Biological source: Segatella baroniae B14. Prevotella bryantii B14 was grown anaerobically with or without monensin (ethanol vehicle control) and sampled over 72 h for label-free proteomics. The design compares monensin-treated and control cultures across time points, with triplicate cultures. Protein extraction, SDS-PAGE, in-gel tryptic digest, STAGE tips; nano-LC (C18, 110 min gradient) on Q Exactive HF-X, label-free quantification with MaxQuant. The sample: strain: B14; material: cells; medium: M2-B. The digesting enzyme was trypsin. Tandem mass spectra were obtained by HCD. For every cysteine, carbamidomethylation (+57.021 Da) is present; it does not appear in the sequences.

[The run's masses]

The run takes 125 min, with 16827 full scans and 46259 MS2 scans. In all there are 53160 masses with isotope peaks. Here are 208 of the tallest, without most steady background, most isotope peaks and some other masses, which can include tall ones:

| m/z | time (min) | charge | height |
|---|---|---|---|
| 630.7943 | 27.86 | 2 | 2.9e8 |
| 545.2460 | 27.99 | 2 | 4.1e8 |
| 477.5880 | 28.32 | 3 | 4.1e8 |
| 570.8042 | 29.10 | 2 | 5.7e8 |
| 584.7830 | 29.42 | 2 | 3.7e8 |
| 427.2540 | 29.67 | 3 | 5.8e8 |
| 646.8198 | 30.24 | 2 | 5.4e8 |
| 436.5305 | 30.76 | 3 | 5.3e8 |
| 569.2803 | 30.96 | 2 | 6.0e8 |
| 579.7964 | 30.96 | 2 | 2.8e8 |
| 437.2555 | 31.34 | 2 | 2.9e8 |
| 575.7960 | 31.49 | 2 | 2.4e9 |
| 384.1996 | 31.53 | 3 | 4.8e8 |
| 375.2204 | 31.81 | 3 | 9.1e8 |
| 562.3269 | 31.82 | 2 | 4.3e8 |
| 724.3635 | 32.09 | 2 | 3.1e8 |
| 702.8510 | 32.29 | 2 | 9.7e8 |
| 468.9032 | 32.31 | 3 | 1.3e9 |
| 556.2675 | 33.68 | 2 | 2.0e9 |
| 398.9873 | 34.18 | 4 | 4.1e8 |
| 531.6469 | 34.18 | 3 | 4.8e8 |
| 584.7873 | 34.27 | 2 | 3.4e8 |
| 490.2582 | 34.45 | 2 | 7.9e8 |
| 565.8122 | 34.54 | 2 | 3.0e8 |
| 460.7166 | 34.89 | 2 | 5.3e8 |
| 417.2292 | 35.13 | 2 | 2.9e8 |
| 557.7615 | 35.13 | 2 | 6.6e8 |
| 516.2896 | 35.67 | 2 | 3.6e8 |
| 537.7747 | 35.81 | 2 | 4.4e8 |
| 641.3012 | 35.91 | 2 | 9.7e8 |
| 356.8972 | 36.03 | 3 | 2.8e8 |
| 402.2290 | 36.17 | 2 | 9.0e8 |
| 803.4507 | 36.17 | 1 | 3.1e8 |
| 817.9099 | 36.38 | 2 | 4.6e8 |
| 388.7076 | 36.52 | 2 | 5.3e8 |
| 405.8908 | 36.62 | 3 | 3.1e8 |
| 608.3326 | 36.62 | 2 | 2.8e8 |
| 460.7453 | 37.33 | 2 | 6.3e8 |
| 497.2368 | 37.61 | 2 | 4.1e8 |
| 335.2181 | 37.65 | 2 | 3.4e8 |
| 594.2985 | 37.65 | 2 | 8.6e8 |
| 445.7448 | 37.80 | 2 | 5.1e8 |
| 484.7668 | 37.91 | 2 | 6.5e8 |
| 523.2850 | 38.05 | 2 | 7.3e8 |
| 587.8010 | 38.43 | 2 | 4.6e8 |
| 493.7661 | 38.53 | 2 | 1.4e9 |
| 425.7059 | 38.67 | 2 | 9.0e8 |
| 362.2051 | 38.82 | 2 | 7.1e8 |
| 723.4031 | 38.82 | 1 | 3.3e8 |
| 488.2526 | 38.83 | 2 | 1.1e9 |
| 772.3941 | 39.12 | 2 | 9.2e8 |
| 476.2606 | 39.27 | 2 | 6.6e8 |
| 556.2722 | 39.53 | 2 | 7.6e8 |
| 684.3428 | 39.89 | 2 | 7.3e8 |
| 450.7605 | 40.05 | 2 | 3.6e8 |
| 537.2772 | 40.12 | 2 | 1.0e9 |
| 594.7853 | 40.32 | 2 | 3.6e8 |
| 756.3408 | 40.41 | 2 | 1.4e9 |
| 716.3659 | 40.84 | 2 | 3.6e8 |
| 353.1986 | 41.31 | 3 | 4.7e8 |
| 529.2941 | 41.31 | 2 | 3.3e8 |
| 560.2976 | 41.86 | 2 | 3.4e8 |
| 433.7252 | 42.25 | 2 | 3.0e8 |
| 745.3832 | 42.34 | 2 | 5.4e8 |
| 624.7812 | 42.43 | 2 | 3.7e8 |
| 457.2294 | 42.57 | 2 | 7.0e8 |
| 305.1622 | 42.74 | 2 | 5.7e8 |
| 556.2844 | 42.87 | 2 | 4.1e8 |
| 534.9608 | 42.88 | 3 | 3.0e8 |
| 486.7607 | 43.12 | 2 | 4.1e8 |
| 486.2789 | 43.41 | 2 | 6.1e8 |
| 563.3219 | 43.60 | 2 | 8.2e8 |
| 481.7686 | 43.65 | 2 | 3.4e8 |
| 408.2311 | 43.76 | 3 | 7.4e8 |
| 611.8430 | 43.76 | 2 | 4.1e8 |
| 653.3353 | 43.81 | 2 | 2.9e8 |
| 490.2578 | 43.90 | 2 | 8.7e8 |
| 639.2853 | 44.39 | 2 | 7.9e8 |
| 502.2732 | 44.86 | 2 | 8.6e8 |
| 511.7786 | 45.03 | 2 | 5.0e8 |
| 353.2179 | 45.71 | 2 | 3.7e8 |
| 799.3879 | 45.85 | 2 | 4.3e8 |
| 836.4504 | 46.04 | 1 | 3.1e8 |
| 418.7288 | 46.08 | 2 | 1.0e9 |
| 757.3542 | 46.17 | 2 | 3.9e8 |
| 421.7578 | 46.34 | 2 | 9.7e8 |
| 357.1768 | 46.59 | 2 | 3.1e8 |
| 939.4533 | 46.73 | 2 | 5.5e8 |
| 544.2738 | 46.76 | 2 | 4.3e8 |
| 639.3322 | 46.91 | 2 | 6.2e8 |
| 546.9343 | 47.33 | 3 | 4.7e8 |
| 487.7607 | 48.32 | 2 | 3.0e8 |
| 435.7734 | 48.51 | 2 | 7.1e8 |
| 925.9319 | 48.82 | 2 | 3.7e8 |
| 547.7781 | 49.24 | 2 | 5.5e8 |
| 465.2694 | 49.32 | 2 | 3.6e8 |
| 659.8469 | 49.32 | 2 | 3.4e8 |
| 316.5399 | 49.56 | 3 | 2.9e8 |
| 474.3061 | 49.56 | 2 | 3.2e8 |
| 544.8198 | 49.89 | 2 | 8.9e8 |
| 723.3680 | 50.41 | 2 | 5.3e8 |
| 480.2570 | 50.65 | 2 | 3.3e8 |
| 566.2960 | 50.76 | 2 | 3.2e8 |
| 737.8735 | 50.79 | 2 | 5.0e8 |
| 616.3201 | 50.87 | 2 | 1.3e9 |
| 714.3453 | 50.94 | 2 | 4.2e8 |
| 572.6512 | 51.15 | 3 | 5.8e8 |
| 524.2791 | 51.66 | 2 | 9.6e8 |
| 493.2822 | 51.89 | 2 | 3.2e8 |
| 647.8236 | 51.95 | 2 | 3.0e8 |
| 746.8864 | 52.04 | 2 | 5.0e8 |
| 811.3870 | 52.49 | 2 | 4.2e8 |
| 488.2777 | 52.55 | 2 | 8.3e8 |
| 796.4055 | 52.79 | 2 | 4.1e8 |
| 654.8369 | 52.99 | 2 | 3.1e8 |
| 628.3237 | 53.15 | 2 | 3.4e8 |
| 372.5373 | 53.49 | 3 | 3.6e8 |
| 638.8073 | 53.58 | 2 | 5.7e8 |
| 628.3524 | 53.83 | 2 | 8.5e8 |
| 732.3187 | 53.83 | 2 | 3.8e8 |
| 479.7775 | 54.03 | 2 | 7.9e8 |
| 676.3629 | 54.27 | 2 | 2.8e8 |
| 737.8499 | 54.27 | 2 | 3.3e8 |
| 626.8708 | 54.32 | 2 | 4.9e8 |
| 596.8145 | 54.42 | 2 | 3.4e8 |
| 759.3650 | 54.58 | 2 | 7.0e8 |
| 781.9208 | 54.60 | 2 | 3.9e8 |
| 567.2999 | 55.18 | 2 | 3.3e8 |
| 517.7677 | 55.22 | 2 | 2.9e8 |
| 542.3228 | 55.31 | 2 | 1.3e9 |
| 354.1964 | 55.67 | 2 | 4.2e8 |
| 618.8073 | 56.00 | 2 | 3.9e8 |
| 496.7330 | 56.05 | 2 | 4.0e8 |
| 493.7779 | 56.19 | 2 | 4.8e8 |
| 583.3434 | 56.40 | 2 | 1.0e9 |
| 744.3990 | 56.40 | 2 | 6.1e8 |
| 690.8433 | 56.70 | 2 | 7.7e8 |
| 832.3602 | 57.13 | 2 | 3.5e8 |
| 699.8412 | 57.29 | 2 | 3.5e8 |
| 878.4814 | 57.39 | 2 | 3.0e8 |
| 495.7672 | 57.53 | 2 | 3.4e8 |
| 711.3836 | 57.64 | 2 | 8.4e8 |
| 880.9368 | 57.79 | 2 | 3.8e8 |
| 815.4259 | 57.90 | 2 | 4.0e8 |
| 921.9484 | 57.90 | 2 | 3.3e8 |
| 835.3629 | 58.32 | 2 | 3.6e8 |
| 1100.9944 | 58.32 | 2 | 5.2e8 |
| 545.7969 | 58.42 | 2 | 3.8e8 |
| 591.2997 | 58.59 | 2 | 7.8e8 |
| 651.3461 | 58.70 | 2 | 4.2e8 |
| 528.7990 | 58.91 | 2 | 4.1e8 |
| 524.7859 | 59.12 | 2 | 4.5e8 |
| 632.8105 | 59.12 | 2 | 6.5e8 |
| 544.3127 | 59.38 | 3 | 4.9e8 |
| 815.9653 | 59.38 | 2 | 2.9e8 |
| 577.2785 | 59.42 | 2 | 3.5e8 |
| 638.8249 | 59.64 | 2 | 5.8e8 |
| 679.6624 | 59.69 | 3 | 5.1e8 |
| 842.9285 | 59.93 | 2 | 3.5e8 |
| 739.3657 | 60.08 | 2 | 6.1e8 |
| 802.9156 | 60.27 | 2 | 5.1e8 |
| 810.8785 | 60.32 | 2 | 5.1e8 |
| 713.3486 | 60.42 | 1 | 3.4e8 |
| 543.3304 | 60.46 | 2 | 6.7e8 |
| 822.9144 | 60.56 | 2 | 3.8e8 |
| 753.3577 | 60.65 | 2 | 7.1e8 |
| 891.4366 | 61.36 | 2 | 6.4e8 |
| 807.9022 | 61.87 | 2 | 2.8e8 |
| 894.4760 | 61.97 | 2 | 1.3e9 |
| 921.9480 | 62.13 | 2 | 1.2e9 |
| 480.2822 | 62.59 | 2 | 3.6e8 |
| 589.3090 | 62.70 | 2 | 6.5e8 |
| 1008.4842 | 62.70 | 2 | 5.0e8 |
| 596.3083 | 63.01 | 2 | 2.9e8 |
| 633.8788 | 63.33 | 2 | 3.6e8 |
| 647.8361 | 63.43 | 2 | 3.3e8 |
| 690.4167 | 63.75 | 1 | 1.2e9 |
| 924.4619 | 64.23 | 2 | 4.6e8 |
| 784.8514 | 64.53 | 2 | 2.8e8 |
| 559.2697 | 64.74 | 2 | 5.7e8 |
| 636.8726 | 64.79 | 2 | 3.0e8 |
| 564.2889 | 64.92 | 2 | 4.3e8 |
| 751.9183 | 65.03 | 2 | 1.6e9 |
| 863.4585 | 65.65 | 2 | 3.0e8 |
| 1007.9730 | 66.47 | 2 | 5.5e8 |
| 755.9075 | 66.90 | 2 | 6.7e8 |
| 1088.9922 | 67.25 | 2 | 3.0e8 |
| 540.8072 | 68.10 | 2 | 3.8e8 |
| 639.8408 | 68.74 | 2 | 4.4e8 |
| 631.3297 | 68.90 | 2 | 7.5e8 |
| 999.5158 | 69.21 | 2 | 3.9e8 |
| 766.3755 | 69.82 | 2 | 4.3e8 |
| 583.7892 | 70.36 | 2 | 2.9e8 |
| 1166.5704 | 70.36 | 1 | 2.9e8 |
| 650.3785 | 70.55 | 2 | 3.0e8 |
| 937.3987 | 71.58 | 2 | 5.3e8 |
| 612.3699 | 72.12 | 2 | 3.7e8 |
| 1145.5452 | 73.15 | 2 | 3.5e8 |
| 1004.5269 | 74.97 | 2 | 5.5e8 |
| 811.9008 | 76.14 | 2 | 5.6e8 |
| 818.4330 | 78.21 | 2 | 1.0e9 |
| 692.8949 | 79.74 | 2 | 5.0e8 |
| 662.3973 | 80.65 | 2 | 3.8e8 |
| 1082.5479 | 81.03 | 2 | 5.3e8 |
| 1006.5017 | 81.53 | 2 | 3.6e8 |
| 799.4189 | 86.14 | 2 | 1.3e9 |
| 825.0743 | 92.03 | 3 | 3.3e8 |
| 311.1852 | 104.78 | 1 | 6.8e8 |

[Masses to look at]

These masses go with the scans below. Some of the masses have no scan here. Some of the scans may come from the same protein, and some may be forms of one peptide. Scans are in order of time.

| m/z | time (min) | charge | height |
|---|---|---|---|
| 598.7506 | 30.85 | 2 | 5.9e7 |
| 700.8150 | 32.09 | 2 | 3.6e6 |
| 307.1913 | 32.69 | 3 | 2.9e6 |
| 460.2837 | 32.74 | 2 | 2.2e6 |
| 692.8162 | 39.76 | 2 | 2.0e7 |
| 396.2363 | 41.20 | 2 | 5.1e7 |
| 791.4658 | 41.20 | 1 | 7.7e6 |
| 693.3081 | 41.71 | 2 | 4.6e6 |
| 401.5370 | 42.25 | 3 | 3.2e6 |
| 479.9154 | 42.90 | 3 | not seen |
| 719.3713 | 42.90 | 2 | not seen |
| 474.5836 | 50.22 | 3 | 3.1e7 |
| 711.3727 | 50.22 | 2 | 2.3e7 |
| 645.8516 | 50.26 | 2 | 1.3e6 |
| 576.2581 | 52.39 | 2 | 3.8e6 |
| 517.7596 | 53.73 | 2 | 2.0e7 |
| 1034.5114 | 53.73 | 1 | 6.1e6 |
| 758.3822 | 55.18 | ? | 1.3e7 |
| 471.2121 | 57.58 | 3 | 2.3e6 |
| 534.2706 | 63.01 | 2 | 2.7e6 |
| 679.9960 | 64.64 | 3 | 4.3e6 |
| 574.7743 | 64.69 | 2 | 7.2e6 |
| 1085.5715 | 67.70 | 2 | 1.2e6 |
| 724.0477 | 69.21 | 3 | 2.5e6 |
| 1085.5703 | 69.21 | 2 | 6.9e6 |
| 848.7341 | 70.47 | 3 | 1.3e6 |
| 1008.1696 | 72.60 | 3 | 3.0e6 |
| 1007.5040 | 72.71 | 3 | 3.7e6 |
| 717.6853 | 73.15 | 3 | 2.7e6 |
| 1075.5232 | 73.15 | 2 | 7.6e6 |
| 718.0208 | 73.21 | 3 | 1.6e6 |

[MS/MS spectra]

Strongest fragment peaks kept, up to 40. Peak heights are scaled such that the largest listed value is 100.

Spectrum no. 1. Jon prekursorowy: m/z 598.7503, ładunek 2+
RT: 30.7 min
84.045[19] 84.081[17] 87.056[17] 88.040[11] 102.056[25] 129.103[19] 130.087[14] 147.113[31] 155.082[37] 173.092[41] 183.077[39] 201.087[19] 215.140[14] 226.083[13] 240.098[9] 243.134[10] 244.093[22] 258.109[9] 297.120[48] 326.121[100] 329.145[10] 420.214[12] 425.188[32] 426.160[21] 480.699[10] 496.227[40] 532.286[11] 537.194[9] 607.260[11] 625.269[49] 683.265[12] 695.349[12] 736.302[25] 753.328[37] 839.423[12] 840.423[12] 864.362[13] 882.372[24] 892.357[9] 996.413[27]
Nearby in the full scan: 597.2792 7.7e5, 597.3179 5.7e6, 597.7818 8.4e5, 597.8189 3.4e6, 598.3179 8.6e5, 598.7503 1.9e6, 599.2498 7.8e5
Explained peaks: no ion series assigned
ID: none found

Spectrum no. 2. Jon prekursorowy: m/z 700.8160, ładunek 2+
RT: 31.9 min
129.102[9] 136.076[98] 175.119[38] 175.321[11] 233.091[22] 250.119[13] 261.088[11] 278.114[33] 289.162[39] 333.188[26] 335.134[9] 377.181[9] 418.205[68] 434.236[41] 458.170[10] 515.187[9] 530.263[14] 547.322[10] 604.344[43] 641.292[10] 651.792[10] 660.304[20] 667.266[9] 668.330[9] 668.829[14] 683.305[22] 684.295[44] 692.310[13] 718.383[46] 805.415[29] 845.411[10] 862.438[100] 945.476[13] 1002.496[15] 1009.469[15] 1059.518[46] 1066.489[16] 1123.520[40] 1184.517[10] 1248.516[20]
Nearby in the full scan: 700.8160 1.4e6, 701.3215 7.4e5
Explained peaks: 175.119 y1, 333.188 y3, 434.236 y4, 547.322 y5, 604.344 y6, 718.383 y7, 805.415 y8, 862.438 y9, 1009.469 y10, 1066.489 y11, 1123.520 y12, 278.114 b2, 335.134 b3, 845.411 y9-NH3, 945.476 y10-CH4SO, 1002.496 y11-CH4SO, 1059.518 y12-CH4SO, 261.088 b2-NH3, 250.119 a2, 692.310 p-NH3 2+, 136.076 imm Y
ID: YNGGM[Oxidation]GSNGLTSAR
Confidence: confident, 99%
Source protein: Phosphoribosylformylglycinamidine cyclo-ligase (purM, D8DWU8, Segatella baroniae)

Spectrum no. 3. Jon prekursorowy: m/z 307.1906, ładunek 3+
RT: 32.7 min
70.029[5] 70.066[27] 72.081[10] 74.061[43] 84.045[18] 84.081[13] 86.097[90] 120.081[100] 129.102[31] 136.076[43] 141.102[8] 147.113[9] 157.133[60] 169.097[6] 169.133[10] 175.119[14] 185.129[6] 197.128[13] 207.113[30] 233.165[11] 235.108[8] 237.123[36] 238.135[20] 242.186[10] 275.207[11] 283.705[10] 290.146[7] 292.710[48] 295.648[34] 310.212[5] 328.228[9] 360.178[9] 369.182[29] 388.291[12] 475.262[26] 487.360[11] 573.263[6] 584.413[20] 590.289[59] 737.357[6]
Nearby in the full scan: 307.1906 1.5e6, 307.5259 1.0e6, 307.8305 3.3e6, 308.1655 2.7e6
Explained peaks: 147.113 y1, 74.061 y1 2+, 275.207 y2, 388.291 y3, 487.360 y4, 584.413 y5, 292.710 y5 2+, 328.228 y6 2+, 129.102 y1-H2O, 237.123 a2, 310.212 int. PVI, 70.066 imm P, 72.081 imm V, 84.081 imm K-NH3, 86.097 imm L/I, 136.076 imm Y
ID: TYAPVIKK
Confidence: confident, 99%
Source protein: Phosphoribosylformylglycinamidine cyclo-ligase (purM, D8DWU8, Segatella baroniae)

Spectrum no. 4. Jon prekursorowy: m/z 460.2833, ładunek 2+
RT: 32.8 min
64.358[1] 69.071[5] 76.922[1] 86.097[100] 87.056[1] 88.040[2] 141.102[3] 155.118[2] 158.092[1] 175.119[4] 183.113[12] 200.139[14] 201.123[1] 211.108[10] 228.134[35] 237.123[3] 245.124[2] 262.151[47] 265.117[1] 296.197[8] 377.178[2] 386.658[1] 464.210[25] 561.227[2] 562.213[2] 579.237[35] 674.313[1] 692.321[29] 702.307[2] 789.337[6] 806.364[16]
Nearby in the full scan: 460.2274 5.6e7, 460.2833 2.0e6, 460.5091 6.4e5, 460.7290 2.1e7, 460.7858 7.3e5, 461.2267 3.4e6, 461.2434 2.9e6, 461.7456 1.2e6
Explained peaks: 265.117 b2, 237.123 a2, 86.097 imm L/I
ID: TYAPVIKK
Confidence: tentative, 60%
Source protein: Phosphoribosylformylglycinamidine cyclo-ligase (purM, D8DWU8, Segatella baroniae), if the peptide is right
Likely interfering peptide: INIDSDSR (2+), giving 175.119 y1, 228.134 b2, 262.151 y2, 377.178 y3, 464.210 y4, 579.237 y5, 692.321 y6, 806.364 y7

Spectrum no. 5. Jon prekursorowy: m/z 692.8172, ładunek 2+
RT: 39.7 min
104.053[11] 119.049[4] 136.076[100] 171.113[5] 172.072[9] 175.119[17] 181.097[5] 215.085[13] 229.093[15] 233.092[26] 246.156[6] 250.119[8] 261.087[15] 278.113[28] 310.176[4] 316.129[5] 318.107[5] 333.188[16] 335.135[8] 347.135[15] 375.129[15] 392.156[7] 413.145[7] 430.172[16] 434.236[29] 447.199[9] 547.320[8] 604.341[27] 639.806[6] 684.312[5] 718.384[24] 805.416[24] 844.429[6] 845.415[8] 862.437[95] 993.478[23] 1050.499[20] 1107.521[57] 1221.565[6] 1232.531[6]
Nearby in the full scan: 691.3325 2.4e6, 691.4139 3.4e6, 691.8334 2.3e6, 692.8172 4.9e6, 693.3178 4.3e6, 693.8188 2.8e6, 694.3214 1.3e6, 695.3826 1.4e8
Compared with scan 2, the neutral mass is about 16.00 Da lighter. Shared peaks include that scan's y1, y3, y4, y5, y6, y7, y8 and y9. Shifted by that mass: that scan's y10 to 993.478, y11 to 1050.499, y12 to 1107.521.
Explained peaks: 175.119 y1, 246.156 y2, 333.188 y3, 434.236 y4, 547.320 y5, 604.341 y6, 718.384 y7, 805.416 y8, 862.437 y9, 993.478 y10, 1050.499 y11, 1107.521 y12, 1221.565 y13, 278.113 b2, 335.135 b3, 392.156 b4, 844.429 y9-H2O, 845.415 y9-NH3, 261.087 b2-NH3, 318.107 b3-NH3, 375.129 b4-NH3, 250.119 a2, 171.113 int. GL, 172.072 int. NG, 229.093 int. NGG, 104.053 imm M, 136.076 imm Y
ID: YNGGMGSNGLTSAR
Confidence: confident, 99%
Source protein: Phosphoribosylformylglycinamidine cyclo-ligase (purM, D8DWU8, Segatella baroniae)

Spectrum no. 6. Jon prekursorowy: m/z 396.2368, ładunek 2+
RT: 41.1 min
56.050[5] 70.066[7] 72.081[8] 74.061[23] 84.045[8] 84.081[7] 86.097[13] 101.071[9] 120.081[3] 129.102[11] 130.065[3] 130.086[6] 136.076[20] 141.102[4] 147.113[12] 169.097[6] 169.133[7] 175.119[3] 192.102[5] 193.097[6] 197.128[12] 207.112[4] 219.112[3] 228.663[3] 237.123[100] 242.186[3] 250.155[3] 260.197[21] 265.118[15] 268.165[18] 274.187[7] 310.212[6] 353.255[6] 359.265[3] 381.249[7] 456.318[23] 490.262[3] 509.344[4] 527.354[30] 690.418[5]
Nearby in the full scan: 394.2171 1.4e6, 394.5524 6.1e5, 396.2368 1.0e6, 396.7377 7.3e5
Compared with scan 3, this peptide measures about 128.09 Da lighter. The peaks in common include scan 3's y1. Shifted by that mass, divided by the ion's charge: scan 3's y3 to 260.197 (y2 here), y4 to 359.265 (y3 here), y5 to 456.318 (y4 here), y5 2+ to 228.663 (y4 2+ here).
Explained peaks: 147.113 y1, 260.197 y2, 359.265 y3, 456.318 y4, 228.663 y4 2+, 527.354 y5, 690.418 y6, 265.118 b2, 129.102 y1-H2O, 130.086 y1-NH3, 242.186 y2-H2O, 74.061 a1, 237.123 a2, 141.102 int. AP-CO, 169.097 int. AP, 169.133 int. PV-CO, 197.128 int. PV, 268.165 int. APV, 310.212 int. PVI, 381.249 int. APVI, 70.066 imm P, 72.081 imm V, 84.081 imm K-NH3, 86.097 imm L/I, 136.076 imm Y
ID: TYAPVIK
Confidence: confident, 99%
Source protein: Phosphoribosylformylglycinamidine cyclo-ligase (purM, D8DWU8, Segatella baroniae)

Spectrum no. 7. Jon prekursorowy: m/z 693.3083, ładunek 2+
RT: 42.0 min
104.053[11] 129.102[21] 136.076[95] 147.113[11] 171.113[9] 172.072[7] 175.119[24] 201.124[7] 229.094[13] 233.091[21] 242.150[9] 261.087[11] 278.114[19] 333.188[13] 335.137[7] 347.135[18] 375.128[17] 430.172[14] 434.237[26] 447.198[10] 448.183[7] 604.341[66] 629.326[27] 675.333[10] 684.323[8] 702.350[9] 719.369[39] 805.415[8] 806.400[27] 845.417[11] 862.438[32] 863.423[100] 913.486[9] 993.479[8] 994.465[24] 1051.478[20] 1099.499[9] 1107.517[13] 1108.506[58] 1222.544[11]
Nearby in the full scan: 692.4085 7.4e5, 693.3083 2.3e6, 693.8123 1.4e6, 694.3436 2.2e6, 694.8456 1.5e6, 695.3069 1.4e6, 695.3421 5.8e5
Relative to scan 5, this peptide measures about 0.98 Da heavier. The peaks in common include that scan's b2, b3, y1, y3, y4 and y6. Moved by the same mass: that scan's y7 to 719.369, y8 to 806.400, y9 to 863.423, y10 to 994.465, y11 to 1051.478.
Explained peaks: 175.119 y1, 333.188 y3, 434.237 y4, 604.341 y6, 719.369 y7, 806.400 y8, 863.423 y9, 994.465 y10, 1051.478 y11, 1108.506 y12, 1222.544 y13, 278.114 b2, 335.137 b3, 845.417 y9-H2O, 261.087 b2-NH3, 375.128 b4-NH3, 171.113 int. GL, 172.072 int. NG, 229.094 int. NGG, 104.053 imm M, 136.076 imm Y
ID: YNGGMGSN[Deamidated]GLTSAR
Confidence: confident, 99%
Source protein: Phosphoribosylformylglycinamidine cyclo-ligase (purM, D8DWU8, Segatella baroniae)

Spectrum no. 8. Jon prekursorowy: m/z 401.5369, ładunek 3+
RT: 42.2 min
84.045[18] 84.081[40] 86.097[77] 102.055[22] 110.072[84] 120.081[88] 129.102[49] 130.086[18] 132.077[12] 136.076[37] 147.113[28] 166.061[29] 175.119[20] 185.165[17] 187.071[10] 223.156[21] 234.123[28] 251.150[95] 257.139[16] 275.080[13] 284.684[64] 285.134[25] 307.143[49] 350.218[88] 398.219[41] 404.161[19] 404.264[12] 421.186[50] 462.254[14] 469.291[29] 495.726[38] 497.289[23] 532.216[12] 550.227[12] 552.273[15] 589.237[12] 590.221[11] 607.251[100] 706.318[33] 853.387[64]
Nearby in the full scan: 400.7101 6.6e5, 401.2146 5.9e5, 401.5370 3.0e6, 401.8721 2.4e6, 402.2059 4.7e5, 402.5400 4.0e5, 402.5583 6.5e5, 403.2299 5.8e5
Explained peaks: 147.113 y1, 307.143 y2, 421.186 y3, 550.227 y4, 607.251 y5, 706.318 y6, 853.387 y7, 285.134 y7 3+, 495.726 y8 2+, 552.273 y9 2+, 350.218 b3, 497.289 b4, 129.102 y1-H2O, 130.086 y1-NH3, 404.161 y3-NH3, 532.216 y4-H2O, 589.237 y5-H2O, 590.221 y5-NH3, 185.165 a2, 469.291 a4, 187.071 int. GE, 223.156 int. LH-CO, 251.150 int. LH, 275.080 int. NC, 398.219 int. LHF, 84.045 imm E-H2O, 84.081 imm K-NH3, 86.097 imm L/I, 102.055 imm E, 110.072 imm H, 120.081 imm F
ID: VLHFVGENCK
Confidence: confident, 99%
Source protein: Phosphoribosylformylglycinamidine cyclo-ligase (purM, D8DWU8, Segatella baroniae)

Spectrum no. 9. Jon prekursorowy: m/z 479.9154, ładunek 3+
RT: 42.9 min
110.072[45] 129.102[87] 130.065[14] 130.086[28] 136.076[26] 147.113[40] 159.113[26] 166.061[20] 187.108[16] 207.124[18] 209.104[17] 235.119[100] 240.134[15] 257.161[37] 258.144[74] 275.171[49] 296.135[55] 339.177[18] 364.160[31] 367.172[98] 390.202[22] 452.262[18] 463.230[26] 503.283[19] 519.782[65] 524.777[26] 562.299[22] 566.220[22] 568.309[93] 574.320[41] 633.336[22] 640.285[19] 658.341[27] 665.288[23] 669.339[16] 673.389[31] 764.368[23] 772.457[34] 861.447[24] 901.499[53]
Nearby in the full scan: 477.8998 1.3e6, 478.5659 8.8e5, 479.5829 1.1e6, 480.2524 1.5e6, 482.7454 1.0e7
Explained peaks: 147.113 y1, 275.171 y2, 390.202 y3, 503.283 y4, 574.320 y5, 673.389 y6, 772.457 y7, 901.499 y8, 519.782 y9 2+, 568.309 y10 2+, 669.339 y12 2+, 187.108 b2, 665.288 b6, 129.102 y1-H2O, 130.086 y1-NH3, 257.161 y2-H2O, 258.144 y2-NH3, 159.113 a2, 207.124 int. PH-CO, 235.119 int. PH, 364.160 int. PHE, 463.230 int. PHEV, 562.299 int. PHEVV, 633.336 int. PHEVVA, 110.072 imm H
ID: VSDPHEVVALDQK with an M+1 precursor
Confidence: fairly confident, 90%
Source protein: Small ribosomal subunit protein bS1 (PBR_2594, D8DYU9, Segatella baroniae)

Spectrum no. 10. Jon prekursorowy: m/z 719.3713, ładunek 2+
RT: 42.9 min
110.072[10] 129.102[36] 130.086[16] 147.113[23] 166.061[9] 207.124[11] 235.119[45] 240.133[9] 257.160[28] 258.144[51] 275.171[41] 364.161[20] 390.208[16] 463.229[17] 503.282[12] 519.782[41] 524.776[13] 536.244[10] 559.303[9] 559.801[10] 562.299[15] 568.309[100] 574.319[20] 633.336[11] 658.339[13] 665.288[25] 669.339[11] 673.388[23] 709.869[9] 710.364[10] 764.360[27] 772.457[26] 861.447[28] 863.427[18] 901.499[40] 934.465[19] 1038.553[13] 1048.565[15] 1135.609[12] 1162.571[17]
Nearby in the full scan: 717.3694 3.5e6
Explained peaks: 147.113 y1, 275.171 y2, 503.282 y4, 574.319 y5, 673.388 y6, 772.457 y7, 901.499 y8, 1038.553 y9, 519.782 y9 2+, 1135.609 y10, 568.309 y10 2+, 669.339 y12 2+, 536.244 b5, 665.288 b6, 764.360 b7, 863.427 b8, 934.465 b9, 1162.571 b11, 129.102 y1-H2O, 130.086 y1-NH3, 257.160 y2-H2O, 258.144 y2-NH3, 559.303 y10-H2O 2+, 559.801 y10-NH3 2+, 709.869 p-H2O 2+, 710.364 p-NH3 2+, 207.124 int. PH-CO, 235.119 int. PH, 364.161 int. PHE, 463.229 int. PHEV, 562.299 int. PHEVV, 633.336 int. PHEVVA, 110.072 imm H
ID: VSDPHEVVALDQK with an M+1 precursor
Confidence: fairly confident, 90%
Source protein: Small ribosomal subunit protein bS1 (PBR_2594, D8DYU9, Segatella baroniae)

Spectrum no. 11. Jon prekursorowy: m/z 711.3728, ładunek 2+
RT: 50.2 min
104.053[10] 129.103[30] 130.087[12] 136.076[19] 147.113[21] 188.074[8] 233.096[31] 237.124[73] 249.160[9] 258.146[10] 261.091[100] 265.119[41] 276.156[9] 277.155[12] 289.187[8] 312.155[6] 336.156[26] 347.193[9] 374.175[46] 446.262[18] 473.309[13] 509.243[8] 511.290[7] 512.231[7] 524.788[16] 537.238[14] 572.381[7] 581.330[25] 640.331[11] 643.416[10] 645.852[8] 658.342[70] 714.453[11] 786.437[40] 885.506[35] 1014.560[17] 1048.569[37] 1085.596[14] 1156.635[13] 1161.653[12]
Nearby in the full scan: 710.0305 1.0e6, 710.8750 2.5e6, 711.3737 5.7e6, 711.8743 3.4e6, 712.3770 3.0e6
Explained peaks: 147.113 y1, 276.156 y2, 347.193 y3, 446.262 y4, 658.342 y6, 786.437 y7, 885.506 y8, 1048.569 y9, 524.788 y9 2+, 1161.653 y10, 581.330 y10 2+, 645.852 y11 2+, 261.091 b2, 374.175 b3, 537.238 b4, 129.103 y1-H2O, 130.087 y1-NH3, 258.146 y2-H2O, 640.331 y6-H2O, 233.096 a2, 509.243 a4, 249.160 int. IY-CO, 277.155 int. IY, 312.155 int. PDV, 104.053 imm M, 136.076 imm Y
ID: MEIYVKPDVAEK
Confidence: confident, 99%
Source protein: Phosphoribosylformylglycinamidine cyclo-ligase (purM, D8DWU8, Segatella baroniae)

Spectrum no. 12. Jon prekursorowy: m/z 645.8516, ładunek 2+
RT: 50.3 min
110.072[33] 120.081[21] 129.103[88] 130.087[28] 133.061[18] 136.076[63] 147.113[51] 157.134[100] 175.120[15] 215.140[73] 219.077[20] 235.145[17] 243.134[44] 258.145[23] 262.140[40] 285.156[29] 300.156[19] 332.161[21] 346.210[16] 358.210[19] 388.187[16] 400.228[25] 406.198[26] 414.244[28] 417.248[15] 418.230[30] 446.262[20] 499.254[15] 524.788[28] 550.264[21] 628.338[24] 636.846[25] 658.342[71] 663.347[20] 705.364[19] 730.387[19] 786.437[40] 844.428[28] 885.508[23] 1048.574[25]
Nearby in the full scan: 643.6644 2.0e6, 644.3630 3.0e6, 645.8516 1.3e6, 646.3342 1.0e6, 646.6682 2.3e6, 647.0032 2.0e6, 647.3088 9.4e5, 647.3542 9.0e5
Compared with scan 11, this peptide measures about 131.04 Da lighter. The peaks in common include scan 11's y1, y4, y6, y7, y8, y9 and y9 2+. Moved by the same mass: scan 11's b3 to 243.134 (b2 here), b4 to 406.198 (b3 here).
Explained peaks: 147.113 y1, 446.262 y4, 658.342 y6, 786.437 y7, 885.508 y8, 1048.574 y9, 524.788 y9 2+, 243.134 b2, 406.198 b3, 129.103 y1-H2O, 130.087 y1-NH3, 258.145 y2-H2O, 388.187 b3-H2O, 215.140 a2, 636.846 p-H2O 2+, 300.156 int. VAE, 136.076 imm Y
ID: EIYVKPDVAEK
Confidence: confident, 99%
Source protein: Phosphoribosylformylglycinamidine cyclo-ligase (purM, D8DWU8, Segatella baroniae)

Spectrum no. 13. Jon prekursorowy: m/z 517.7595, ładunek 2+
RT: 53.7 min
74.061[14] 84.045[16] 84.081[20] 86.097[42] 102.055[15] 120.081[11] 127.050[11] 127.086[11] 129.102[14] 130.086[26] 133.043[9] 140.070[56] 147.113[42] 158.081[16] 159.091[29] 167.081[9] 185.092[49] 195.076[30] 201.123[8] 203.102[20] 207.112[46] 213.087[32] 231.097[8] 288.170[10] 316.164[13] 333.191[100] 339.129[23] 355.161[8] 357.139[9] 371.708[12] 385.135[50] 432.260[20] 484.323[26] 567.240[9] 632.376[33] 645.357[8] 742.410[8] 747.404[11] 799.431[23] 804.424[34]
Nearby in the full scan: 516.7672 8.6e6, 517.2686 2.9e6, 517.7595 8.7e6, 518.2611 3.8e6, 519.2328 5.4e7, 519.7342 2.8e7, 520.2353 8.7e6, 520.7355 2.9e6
Explained peaks: 147.113 y1, 333.191 y2, 432.260 y3, 632.376 y5, 747.404 y6, 804.424 y7, 231.097 b2, 129.102 y1-H2O, 130.086 y1-NH3, 316.164 y2-NH3, 213.087 b2-H2O, 385.135 b4-H2O, 102.055 a1, 203.102 a2, 201.123 int. LS, 74.061 imm T, 84.045 imm E-H2O, 84.081 imm K-NH3, 86.097 imm L/I, 159.091 imm W
ID: ETGDLSVWK
Confidence: confident, 99%
Source protein: Phosphoribosylformylglycinamidine cyclo-ligase (purM, D8DWU8, Segatella baroniae)

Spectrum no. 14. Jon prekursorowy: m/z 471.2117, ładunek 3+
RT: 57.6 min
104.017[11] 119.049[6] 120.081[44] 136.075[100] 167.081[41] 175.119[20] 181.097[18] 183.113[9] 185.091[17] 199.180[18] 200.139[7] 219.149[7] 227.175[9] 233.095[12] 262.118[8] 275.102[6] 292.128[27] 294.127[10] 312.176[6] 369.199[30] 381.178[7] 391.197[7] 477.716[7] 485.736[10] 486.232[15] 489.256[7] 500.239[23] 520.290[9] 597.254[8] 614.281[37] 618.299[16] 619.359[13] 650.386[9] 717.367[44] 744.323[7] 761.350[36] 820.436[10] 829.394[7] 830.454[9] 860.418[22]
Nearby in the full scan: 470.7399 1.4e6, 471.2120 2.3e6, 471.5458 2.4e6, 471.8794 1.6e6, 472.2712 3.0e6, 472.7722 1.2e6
Explained peaks: 175.119 y1, 312.176 y2, 369.199 y3, 500.239 y4, 614.281 y5, 761.350 y6, 381.178 y6 2+, 860.418 y7, 597.254 y5-NH3, 744.323 y6-NH3, 486.232 y8-NH3 2+, 233.095 a2, 262.118 int. FN, 292.128 int. YQ, 391.197 int. YQV, 120.081 imm F, 136.075 imm Y
ID: EMYQVFNMGHR
Confidence: confident, 99%
Source protein: Phosphoribosylformylglycinamidine cyclo-ligase (purM, D8DWU8, Segatella baroniae)

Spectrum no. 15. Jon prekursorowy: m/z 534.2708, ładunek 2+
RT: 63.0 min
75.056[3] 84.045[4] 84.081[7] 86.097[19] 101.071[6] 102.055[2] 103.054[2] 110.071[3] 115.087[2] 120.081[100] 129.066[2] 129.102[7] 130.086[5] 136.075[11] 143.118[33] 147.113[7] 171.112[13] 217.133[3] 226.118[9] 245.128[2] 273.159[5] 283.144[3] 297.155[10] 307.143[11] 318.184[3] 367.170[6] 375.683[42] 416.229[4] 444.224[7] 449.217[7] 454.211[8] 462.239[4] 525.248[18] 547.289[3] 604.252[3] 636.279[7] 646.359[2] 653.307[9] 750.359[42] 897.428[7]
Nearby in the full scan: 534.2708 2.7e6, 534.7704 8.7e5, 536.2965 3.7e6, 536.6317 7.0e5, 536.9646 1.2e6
Explained peaks: 147.113 y1, 307.143 y2, 454.211 y3, 525.248 y4, 653.307 y5, 750.359 y6, 375.683 y6 2+, 897.428 y7, 449.217 y7 2+, 171.112 b2, 318.184 b3, 129.102 y1-H2O, 130.086 y1-NH3, 636.279 y5-NH3, 367.170 y6-NH3 2+, 143.118 a2, 217.133 int. FP-CO, 226.118 int. PQ, 245.128 int. FP, 297.155 int. PQA, 444.224 int. FPQA, 604.252 int. PQAFC, 84.045 imm Q-NH3, 84.081 imm K-NH3, 86.097 imm L/I, 101.071 imm Q, 120.081 imm F
ID: GIFPQAFCK
Confidence: confident, 99%
Source protein: Phosphoribosylformylglycinamidine cyclo-ligase (purM, D8DWU8, Segatella baroniae)

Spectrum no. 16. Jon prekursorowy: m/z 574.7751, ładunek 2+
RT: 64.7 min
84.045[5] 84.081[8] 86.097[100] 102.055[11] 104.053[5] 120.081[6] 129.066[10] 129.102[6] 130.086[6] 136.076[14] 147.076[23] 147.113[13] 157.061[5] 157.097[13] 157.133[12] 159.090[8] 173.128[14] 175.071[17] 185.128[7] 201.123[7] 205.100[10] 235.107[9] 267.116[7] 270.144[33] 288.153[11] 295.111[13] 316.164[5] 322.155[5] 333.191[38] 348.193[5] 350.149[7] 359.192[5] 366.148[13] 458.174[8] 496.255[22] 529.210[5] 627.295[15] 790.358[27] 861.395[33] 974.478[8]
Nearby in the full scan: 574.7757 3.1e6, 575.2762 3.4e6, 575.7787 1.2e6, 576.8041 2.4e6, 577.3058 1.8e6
Explained peaks: 147.113 y1, 333.191 y2, 496.255 y3, 627.295 y4, 790.358 y5, 861.395 y6, 974.478 y7, 175.071 b2, 288.153 b3, 359.192 b4, 129.102 y1-H2O, 130.086 y1-NH3, 316.164 y2-NH3, 157.061 b2-H2O, 270.144 b3-H2O, 147.076 a2, 157.133 int. LA-CO, 173.128 int. SL-CO, 185.128 int. LA, 201.123 int. SL, 235.107 int. AY, 267.116 int. YM-CO, 295.111 int. YM, 322.155 int. YW-CO, 348.193 int. LAY, 350.149 int. YW, 366.148 int. AYM, 458.174 int. YMY, 529.210 int. AYMY, 84.081 imm K-NH3, 86.097 imm L/I, 104.053 imm M, 136.076 imm Y, 159.090 imm W
ID: SSLAYMYWK
Confidence: confident, 99%
Source protein: Phosphoribosylformylglycinamidine cyclo-ligase (purM, D8DWU8, Segatella baroniae)

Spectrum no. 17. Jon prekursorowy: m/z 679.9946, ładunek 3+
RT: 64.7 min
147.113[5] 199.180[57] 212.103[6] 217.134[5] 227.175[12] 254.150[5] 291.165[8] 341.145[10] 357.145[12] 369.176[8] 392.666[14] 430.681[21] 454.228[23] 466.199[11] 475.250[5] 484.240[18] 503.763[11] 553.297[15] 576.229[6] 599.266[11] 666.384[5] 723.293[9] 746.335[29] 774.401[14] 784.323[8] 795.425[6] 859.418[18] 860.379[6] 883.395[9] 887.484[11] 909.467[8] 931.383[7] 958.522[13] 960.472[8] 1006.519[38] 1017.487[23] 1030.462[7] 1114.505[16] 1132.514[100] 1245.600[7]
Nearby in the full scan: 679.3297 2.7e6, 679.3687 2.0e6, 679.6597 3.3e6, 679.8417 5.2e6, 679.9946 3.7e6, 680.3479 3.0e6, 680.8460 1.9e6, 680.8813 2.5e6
Explained peaks: 147.113 y1, 291.165 y3, 454.228 y4, 553.297 y5, 666.384 y6, 795.425 y7, 909.467 y8, 1006.519 y9, 503.763 y9 2+, 723.293 b6, 430.681 b7 2+, 466.199 b8 2+, 1030.462 b9, 217.134 a2, 341.145 int. PNE, 576.229 int. PESFD
ID: FPESFDHAVPNELVYSGK with an M+2 precursor
Confidence: confident, 99%
Source protein: Phosphoribosylformylglycinamidine cyclo-ligase (purM, D8DWU8, Segatella baroniae)

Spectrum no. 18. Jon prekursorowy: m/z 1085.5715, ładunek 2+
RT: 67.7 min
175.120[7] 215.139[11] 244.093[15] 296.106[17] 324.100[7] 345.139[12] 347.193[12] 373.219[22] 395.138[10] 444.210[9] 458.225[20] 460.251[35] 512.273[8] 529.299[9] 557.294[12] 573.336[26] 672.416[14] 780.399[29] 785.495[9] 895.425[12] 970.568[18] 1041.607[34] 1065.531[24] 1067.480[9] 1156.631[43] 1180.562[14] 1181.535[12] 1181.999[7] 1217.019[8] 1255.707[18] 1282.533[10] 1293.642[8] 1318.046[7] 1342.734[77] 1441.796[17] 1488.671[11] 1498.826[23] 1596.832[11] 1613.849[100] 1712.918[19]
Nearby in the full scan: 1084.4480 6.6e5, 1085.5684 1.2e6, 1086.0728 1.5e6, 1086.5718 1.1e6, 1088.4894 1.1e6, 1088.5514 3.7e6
Explained peaks: 175.120 y1, 373.219 y3, 460.251 y4, 573.336 y5, 785.495 y7, 970.568 y9, 1041.607 y10, 1156.631 y11, 1255.707 y12, 1342.734 y13, 1441.796 y14, 1498.826 y15, 1613.849 y16, 1712.918 y17, 215.139 b2, 458.225 b4, 557.294 b5, 1596.832 y16-NH3, 529.299 a5, 244.093 int. DQ, 345.139 int. TDQ, 444.210 int. TDQV
ID: LTDQVDGVSVDAGQLVLSPTR
Confidence: confident, 99%
Source protein: Phosphoribosylformylglycinamidine cyclo-ligase (purM, D8DWU8, Segatella baroniae)

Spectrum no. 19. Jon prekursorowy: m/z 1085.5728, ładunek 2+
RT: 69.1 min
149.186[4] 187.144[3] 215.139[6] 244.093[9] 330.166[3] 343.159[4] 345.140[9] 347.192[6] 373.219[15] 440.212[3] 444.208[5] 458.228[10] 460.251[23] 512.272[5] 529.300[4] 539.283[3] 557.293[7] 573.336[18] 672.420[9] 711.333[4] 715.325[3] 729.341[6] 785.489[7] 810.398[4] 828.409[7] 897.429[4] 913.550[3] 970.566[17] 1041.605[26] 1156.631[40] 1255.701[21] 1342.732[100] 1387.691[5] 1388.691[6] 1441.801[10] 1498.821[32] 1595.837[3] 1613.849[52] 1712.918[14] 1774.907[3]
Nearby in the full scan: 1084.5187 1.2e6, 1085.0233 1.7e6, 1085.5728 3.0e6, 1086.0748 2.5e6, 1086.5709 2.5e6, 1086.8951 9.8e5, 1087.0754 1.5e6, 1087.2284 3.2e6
The same precursor as scan 18. The peaks in common include that scan's y10, y11, y12, y13, y14, y15, y16 and y17.
Explained peaks: 373.219 y3, 460.251 y4, 573.336 y5, 785.489 y7, 913.550 y8, 970.566 y9, 1041.605 y10, 1156.631 y11, 1255.701 y12, 1342.732 y13, 1441.801 y14, 1498.821 y15, 1613.849 y16, 1712.918 y17, 215.139 b2, 330.166 b3, 458.228 b4, 557.293 b5, 729.341 b7, 828.409 b8, 1595.837 y16-H2O, 440.212 b4-H2O, 539.283 b5-H2O, 711.333 b7-H2O, 810.398 b8-H2O, 897.429 b9-H2O, 187.144 a2, 529.300 a5, 244.093 int. DQ, 343.159 int. DQV, 345.140 int. TDQ, 444.208 int. TDQV
ID: LTDQVDGVSVDAGQLVLSPTR
Confidence: confident, 99%
Source protein: Phosphoribosylformylglycinamidine cyclo-ligase (purM, D8DWU8, Segatella baroniae)

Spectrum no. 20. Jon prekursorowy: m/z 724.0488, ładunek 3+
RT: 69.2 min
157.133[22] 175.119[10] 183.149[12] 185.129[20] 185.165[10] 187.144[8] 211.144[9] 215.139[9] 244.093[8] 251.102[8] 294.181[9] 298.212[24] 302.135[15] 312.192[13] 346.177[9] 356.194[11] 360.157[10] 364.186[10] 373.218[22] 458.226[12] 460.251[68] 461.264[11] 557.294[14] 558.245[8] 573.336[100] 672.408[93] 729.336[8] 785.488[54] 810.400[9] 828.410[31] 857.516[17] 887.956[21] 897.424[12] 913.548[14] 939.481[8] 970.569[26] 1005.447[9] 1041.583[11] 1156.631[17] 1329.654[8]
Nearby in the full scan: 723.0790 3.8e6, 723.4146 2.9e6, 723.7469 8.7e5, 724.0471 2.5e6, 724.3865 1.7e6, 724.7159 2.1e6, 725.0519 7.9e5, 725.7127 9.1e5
The same neutral mass as scan 18, in a different charge state. Recurring here: scan 18's b5, y1, y3, y4, y5, y7, y9 and y11.
Explained peaks: 175.119 y1, 373.218 y3, 460.251 y4, 573.336 y5, 672.408 y6, 785.488 y7, 913.548 y8, 970.569 y9, 1156.631 y11, 215.139 b2, 458.226 b4, 557.294 b5, 729.336 b7, 828.410 b8, 356.194 y3-NH3, 810.400 b8-H2O, 897.424 b9-H2O, 187.144 a2, 244.093 int. DQ, 302.135 int. SVD
ID: LTDQVDGVSVDAGQLVLSPTR
Confidence: confident, 99%
Source protein: Phosphoribosylformylglycinamidine cyclo-ligase (purM, D8DWU8, Segatella baroniae)

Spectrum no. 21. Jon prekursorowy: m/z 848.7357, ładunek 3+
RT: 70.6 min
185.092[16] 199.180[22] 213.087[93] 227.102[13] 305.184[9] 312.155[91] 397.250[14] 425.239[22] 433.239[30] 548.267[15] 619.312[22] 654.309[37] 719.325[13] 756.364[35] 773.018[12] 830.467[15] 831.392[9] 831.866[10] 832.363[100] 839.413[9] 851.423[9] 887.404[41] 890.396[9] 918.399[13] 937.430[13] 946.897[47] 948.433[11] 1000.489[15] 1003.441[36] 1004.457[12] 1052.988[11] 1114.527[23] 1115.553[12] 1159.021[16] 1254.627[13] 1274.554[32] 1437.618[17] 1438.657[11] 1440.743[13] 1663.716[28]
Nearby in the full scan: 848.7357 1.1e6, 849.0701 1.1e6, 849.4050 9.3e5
Explained peaks: 305.184 y3, 433.239 y5, 548.267 y6, 619.312 y7, 756.364 y8, 887.404 y9, 1000.489 y10, 1114.527 y11, 1274.554 y12, 1437.618 y13, 719.325 y13 2+, 1663.716 y15, 832.363 y15 2+, 918.399 y17 2+, 946.897 y18 2+, 1003.441 y19 2+, 1052.988 y20 2+, 1159.021 y22 2+, 773.018 y22 3+, 199.180 a2, 185.092 int. PD-CO, 213.087 int. PD, 227.102 int. PE, 312.155 int. PDV, 425.239 int. IPDV
ID: IIPDVLGGDPEYCNIMHADGAGTK with an M+1 precursor
Confidence: confident, 99%
Source protein: Phosphoribosylformylglycinamidine cyclo-ligase (purM, D8DWU8, Segatella baroniae)

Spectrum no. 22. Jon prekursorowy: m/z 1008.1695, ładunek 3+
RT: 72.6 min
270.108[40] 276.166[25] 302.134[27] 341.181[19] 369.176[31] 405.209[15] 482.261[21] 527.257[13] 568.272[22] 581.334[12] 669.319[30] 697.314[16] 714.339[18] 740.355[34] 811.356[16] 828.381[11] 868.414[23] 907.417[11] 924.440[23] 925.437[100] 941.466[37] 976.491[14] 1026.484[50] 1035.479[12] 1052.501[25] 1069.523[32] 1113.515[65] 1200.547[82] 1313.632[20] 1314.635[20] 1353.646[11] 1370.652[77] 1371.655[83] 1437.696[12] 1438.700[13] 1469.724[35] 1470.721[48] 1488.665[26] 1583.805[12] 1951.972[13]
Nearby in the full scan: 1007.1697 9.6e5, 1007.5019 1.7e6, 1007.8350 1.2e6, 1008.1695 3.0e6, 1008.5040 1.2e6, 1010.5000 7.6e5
Explained peaks: 276.166 y2, 405.209 y3, 568.272 y4, 669.319 y5, 740.355 y6, 868.414 y7, 925.437 y8, 1026.484 y9, 1113.515 y10, 1200.547 y11, 1313.632 y12, 1370.652 y13, 1469.724 y14, 302.134 b3, 714.339 b7, 828.381 b8, 941.466 b9, 1069.523 b10, 1437.696 b14, 907.417 y8-H2O, 697.314 b7-NH3, 811.356 b8-NH3, 924.440 b9-NH3, 1052.501 b10-NH3, 270.108 int. PGD, 369.176 int. PGDV, 482.261 int. PGDVI, 1314.635 y12 iso1, 1371.655 y13 iso1, 1438.700 b14 iso1, 1470.721 y14 iso1
ID: SDVINNANIQPGDVIVGLSSTGQATYETR with an M+3 precursor
Confidence: confident, 99%
Source protein: Phosphoribosylformylglycinamidine cyclo-ligase (purM, D8DWU8, Segatella baroniae)

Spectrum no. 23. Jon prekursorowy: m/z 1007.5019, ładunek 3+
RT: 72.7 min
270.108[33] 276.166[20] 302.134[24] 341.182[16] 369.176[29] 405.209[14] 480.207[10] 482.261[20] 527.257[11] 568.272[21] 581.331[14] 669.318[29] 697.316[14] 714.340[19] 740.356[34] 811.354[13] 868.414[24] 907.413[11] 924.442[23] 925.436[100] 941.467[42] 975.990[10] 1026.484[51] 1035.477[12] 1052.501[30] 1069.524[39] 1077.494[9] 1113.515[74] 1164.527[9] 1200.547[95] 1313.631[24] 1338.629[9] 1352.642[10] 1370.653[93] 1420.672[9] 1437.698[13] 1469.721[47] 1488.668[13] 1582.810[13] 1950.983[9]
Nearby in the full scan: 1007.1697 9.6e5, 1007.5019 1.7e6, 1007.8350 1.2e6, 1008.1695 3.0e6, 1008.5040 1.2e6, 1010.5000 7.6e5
Explained peaks: 276.166 y2, 405.209 y3, 568.272 y4, 669.318 y5, 740.356 y6, 868.414 y7, 925.436 y8, 1026.484 y9, 1113.515 y10, 1200.547 y11, 1313.631 y12, 1370.653 y13, 1469.721 y14, 1582.810 y15, 1950.983 y19, 975.990 y19 2+, 302.134 b3, 714.340 b7, 941.467 b9, 1069.524 b10, 1338.629 b13, 1437.698 b14, 1352.642 y13-H2O, 697.316 b7-NH3, 811.354 b8-NH3, 924.442 b9-NH3, 1052.501 b10-NH3, 1420.672 b14-NH3, 270.108 int. PGD, 369.176 int. PGDV, 482.261 int. PGDVI, 581.331 int. PGDVIV
ID: SDVINNANIQPGDVIVGLSSTGQATYETR with an M+1 precursor
Confidence: confident, 99%
Source protein: Phosphoribosylformylglycinamidine cyclo-ligase (purM, D8DWU8, Segatella baroniae)

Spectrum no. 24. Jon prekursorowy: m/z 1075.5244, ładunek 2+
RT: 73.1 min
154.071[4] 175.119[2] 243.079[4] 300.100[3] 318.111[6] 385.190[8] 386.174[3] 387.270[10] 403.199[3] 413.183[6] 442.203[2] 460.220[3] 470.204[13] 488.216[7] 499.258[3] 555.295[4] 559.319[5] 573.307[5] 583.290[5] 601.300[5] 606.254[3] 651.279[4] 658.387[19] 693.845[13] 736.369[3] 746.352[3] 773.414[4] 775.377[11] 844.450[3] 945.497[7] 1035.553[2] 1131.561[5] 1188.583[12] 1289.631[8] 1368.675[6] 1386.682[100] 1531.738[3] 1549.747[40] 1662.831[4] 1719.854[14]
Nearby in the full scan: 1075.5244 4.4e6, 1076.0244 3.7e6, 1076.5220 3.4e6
Explained peaks: 175.119 y1, 387.270 y3, 559.319 y5, 658.387 y6, 773.414 y7, 844.450 y8, 945.497 y9, 1131.561 y11, 1188.583 y12, 1289.631 y13, 1386.682 y14, 693.845 y14 2+, 1549.747 y15, 775.377 y15 2+, 1662.831 y16, 1719.854 y17, 318.111 b3, 488.216 b5, 601.300 b6, 1368.675 y14-H2O, 1531.738 y15-H2O, 243.079 b2-H2O, 300.100 b3-H2O, 413.183 b4-H2O, 470.204 b5-H2O, 583.290 b6-H2O, 746.352 b7-H2O, 460.220 a5, 573.307 a6
ID: EMGIGIYPTGGETADVGDLVR
Confidence: confident, 99%
Source protein: Phosphoribosylformylglycinamidine cyclo-ligase (purM, D8DWU8, Segatella baroniae)

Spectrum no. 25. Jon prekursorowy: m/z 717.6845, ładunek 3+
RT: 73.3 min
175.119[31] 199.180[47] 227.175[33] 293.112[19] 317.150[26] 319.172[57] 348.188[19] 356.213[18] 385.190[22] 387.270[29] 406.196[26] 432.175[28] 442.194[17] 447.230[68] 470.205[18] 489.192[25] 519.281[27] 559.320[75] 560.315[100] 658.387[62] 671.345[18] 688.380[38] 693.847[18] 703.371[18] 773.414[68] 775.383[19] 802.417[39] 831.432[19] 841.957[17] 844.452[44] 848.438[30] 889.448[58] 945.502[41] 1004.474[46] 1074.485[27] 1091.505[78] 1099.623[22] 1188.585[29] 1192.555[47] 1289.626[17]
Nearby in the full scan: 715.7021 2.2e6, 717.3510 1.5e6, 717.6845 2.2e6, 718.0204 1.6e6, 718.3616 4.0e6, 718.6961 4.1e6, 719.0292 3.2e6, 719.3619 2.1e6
Explained peaks: 175.119 y1, 387.270 y3, 559.320 y5, 658.387 y6, 773.414 y7, 844.452 y8, 945.502 y9, 1188.585 y12, 1289.626 y13, 693.847 y14 2+, 775.383 y15 2+, 470.205 b5-H2O, 442.194 int. PTGGE
ID: EMGIGIYPTGGETADVGDLVR with an M+1 precursor
Confidence: confident, 99%
Source protein: Phosphoribosylformylglycinamidine cyclo-ligase (purM, D8DWU8, Segatella baroniae)

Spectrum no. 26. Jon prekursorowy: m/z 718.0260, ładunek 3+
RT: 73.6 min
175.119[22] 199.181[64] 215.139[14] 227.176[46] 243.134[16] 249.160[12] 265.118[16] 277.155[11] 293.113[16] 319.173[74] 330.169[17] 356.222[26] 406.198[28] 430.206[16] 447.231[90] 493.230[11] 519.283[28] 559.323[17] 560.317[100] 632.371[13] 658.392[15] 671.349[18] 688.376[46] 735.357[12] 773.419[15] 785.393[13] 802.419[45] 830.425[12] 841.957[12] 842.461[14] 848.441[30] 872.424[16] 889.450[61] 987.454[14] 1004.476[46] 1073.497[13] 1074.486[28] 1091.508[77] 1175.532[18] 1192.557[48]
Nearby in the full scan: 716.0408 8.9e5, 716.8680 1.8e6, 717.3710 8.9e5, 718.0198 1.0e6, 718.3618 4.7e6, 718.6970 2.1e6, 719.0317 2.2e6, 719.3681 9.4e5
Explained peaks: 175.119 y1, 559.323 y5, 658.392 y6, 773.419 y7
ID: EMGIGIYPTGGETADVGDLVR with an M+2 precursor
Confidence: tentative, 60%
Source protein: Phosphoribosylformylglycinamidine cyclo-ligase (purM, D8DWU8, Segatella baroniae), if the peptide is right

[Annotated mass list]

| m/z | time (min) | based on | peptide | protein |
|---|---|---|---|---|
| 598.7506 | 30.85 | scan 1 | unassigned | - |
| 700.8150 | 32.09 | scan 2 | YNGGM[Oxidation]GSNGLTSAR | purM |
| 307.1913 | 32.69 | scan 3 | TYAPVIKK | purM |
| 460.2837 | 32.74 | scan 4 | TYAPVIKK (uncertain) | purM, if the peptide is right |
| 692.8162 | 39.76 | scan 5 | YNGGMGSNGLTSAR | purM |
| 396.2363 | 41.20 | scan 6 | TYAPVIK | purM |
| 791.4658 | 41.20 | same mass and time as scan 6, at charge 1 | TYAPVIK | purM |
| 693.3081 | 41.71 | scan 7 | YNGGMGSN[Deamidated]GLTSAR | purM |
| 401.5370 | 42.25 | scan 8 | VLHFVGENCK | purM |
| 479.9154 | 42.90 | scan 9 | VSDPHEVVALDQK with an M+1 precursor | Small ribosomal subunit protein bS1 (D8DYU9) |
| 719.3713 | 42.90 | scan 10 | VSDPHEVVALDQK with an M+1 precursor | Small ribosomal subunit protein bS1 (D8DYU9) |
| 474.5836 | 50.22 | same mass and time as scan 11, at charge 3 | MEIYVKPDVAEK | purM |
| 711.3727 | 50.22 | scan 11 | MEIYVKPDVAEK | purM |
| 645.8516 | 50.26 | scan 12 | EIYVKPDVAEK | purM |
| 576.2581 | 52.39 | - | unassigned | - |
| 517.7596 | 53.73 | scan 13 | ETGDLSVWK | purM |
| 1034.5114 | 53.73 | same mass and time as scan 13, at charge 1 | ETGDLSVWK | purM |
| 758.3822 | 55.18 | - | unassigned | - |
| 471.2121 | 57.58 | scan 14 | EMYQVFNMGHR | purM |
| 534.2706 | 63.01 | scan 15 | GIFPQAFCK | purM |
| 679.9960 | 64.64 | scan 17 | FPESFDHAVPNELVYSGK with an M+2 precursor | purM |
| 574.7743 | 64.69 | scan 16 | SSLAYMYWK | purM |
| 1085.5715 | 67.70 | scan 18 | LTDQVDGVSVDAGQLVLSPTR | purM |
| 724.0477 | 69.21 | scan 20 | LTDQVDGVSVDAGQLVLSPTR | purM |
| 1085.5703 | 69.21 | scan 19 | LTDQVDGVSVDAGQLVLSPTR | purM |
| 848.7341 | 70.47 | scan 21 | IIPDVLGGDPEYCNIMHADGAGTK with an M+1 precursor | purM |
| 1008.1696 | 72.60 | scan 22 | SDVINNANIQPGDVIVGLSSTGQATYETR with an M+3 precursor | purM |
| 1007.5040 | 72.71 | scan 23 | SDVINNANIQPGDVIVGLSSTGQATYETR with an M+1 precursor | purM |
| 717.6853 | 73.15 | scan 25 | EMGIGIYPTGGETADVGDLVR with an M+1 precursor | purM |
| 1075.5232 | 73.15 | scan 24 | EMGIGIYPTGGETADVGDLVR | purM |
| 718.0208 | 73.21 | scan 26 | EMGIGIYPTGGETADVGDLVR with an M+2 precursor (uncertain) | purM, if the peptide is right |

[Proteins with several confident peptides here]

- Scans 2, 3, 5, 6, 7, 8, 11, 12, 13, 14, 15, 16, 17, 18, 19, 20, 21, 22, 23, 24 and 25: 15 peptides of Phosphoribosylformylglycinamidine cyclo-ligase (purM, D8DWU8, Segatella baroniae). These scans cover residues 29-79, 136-156, 171-213, 225-242, 245-273, 296-305 and 331-353 of its 389 residues. Scans 4 and 26 may belong here too.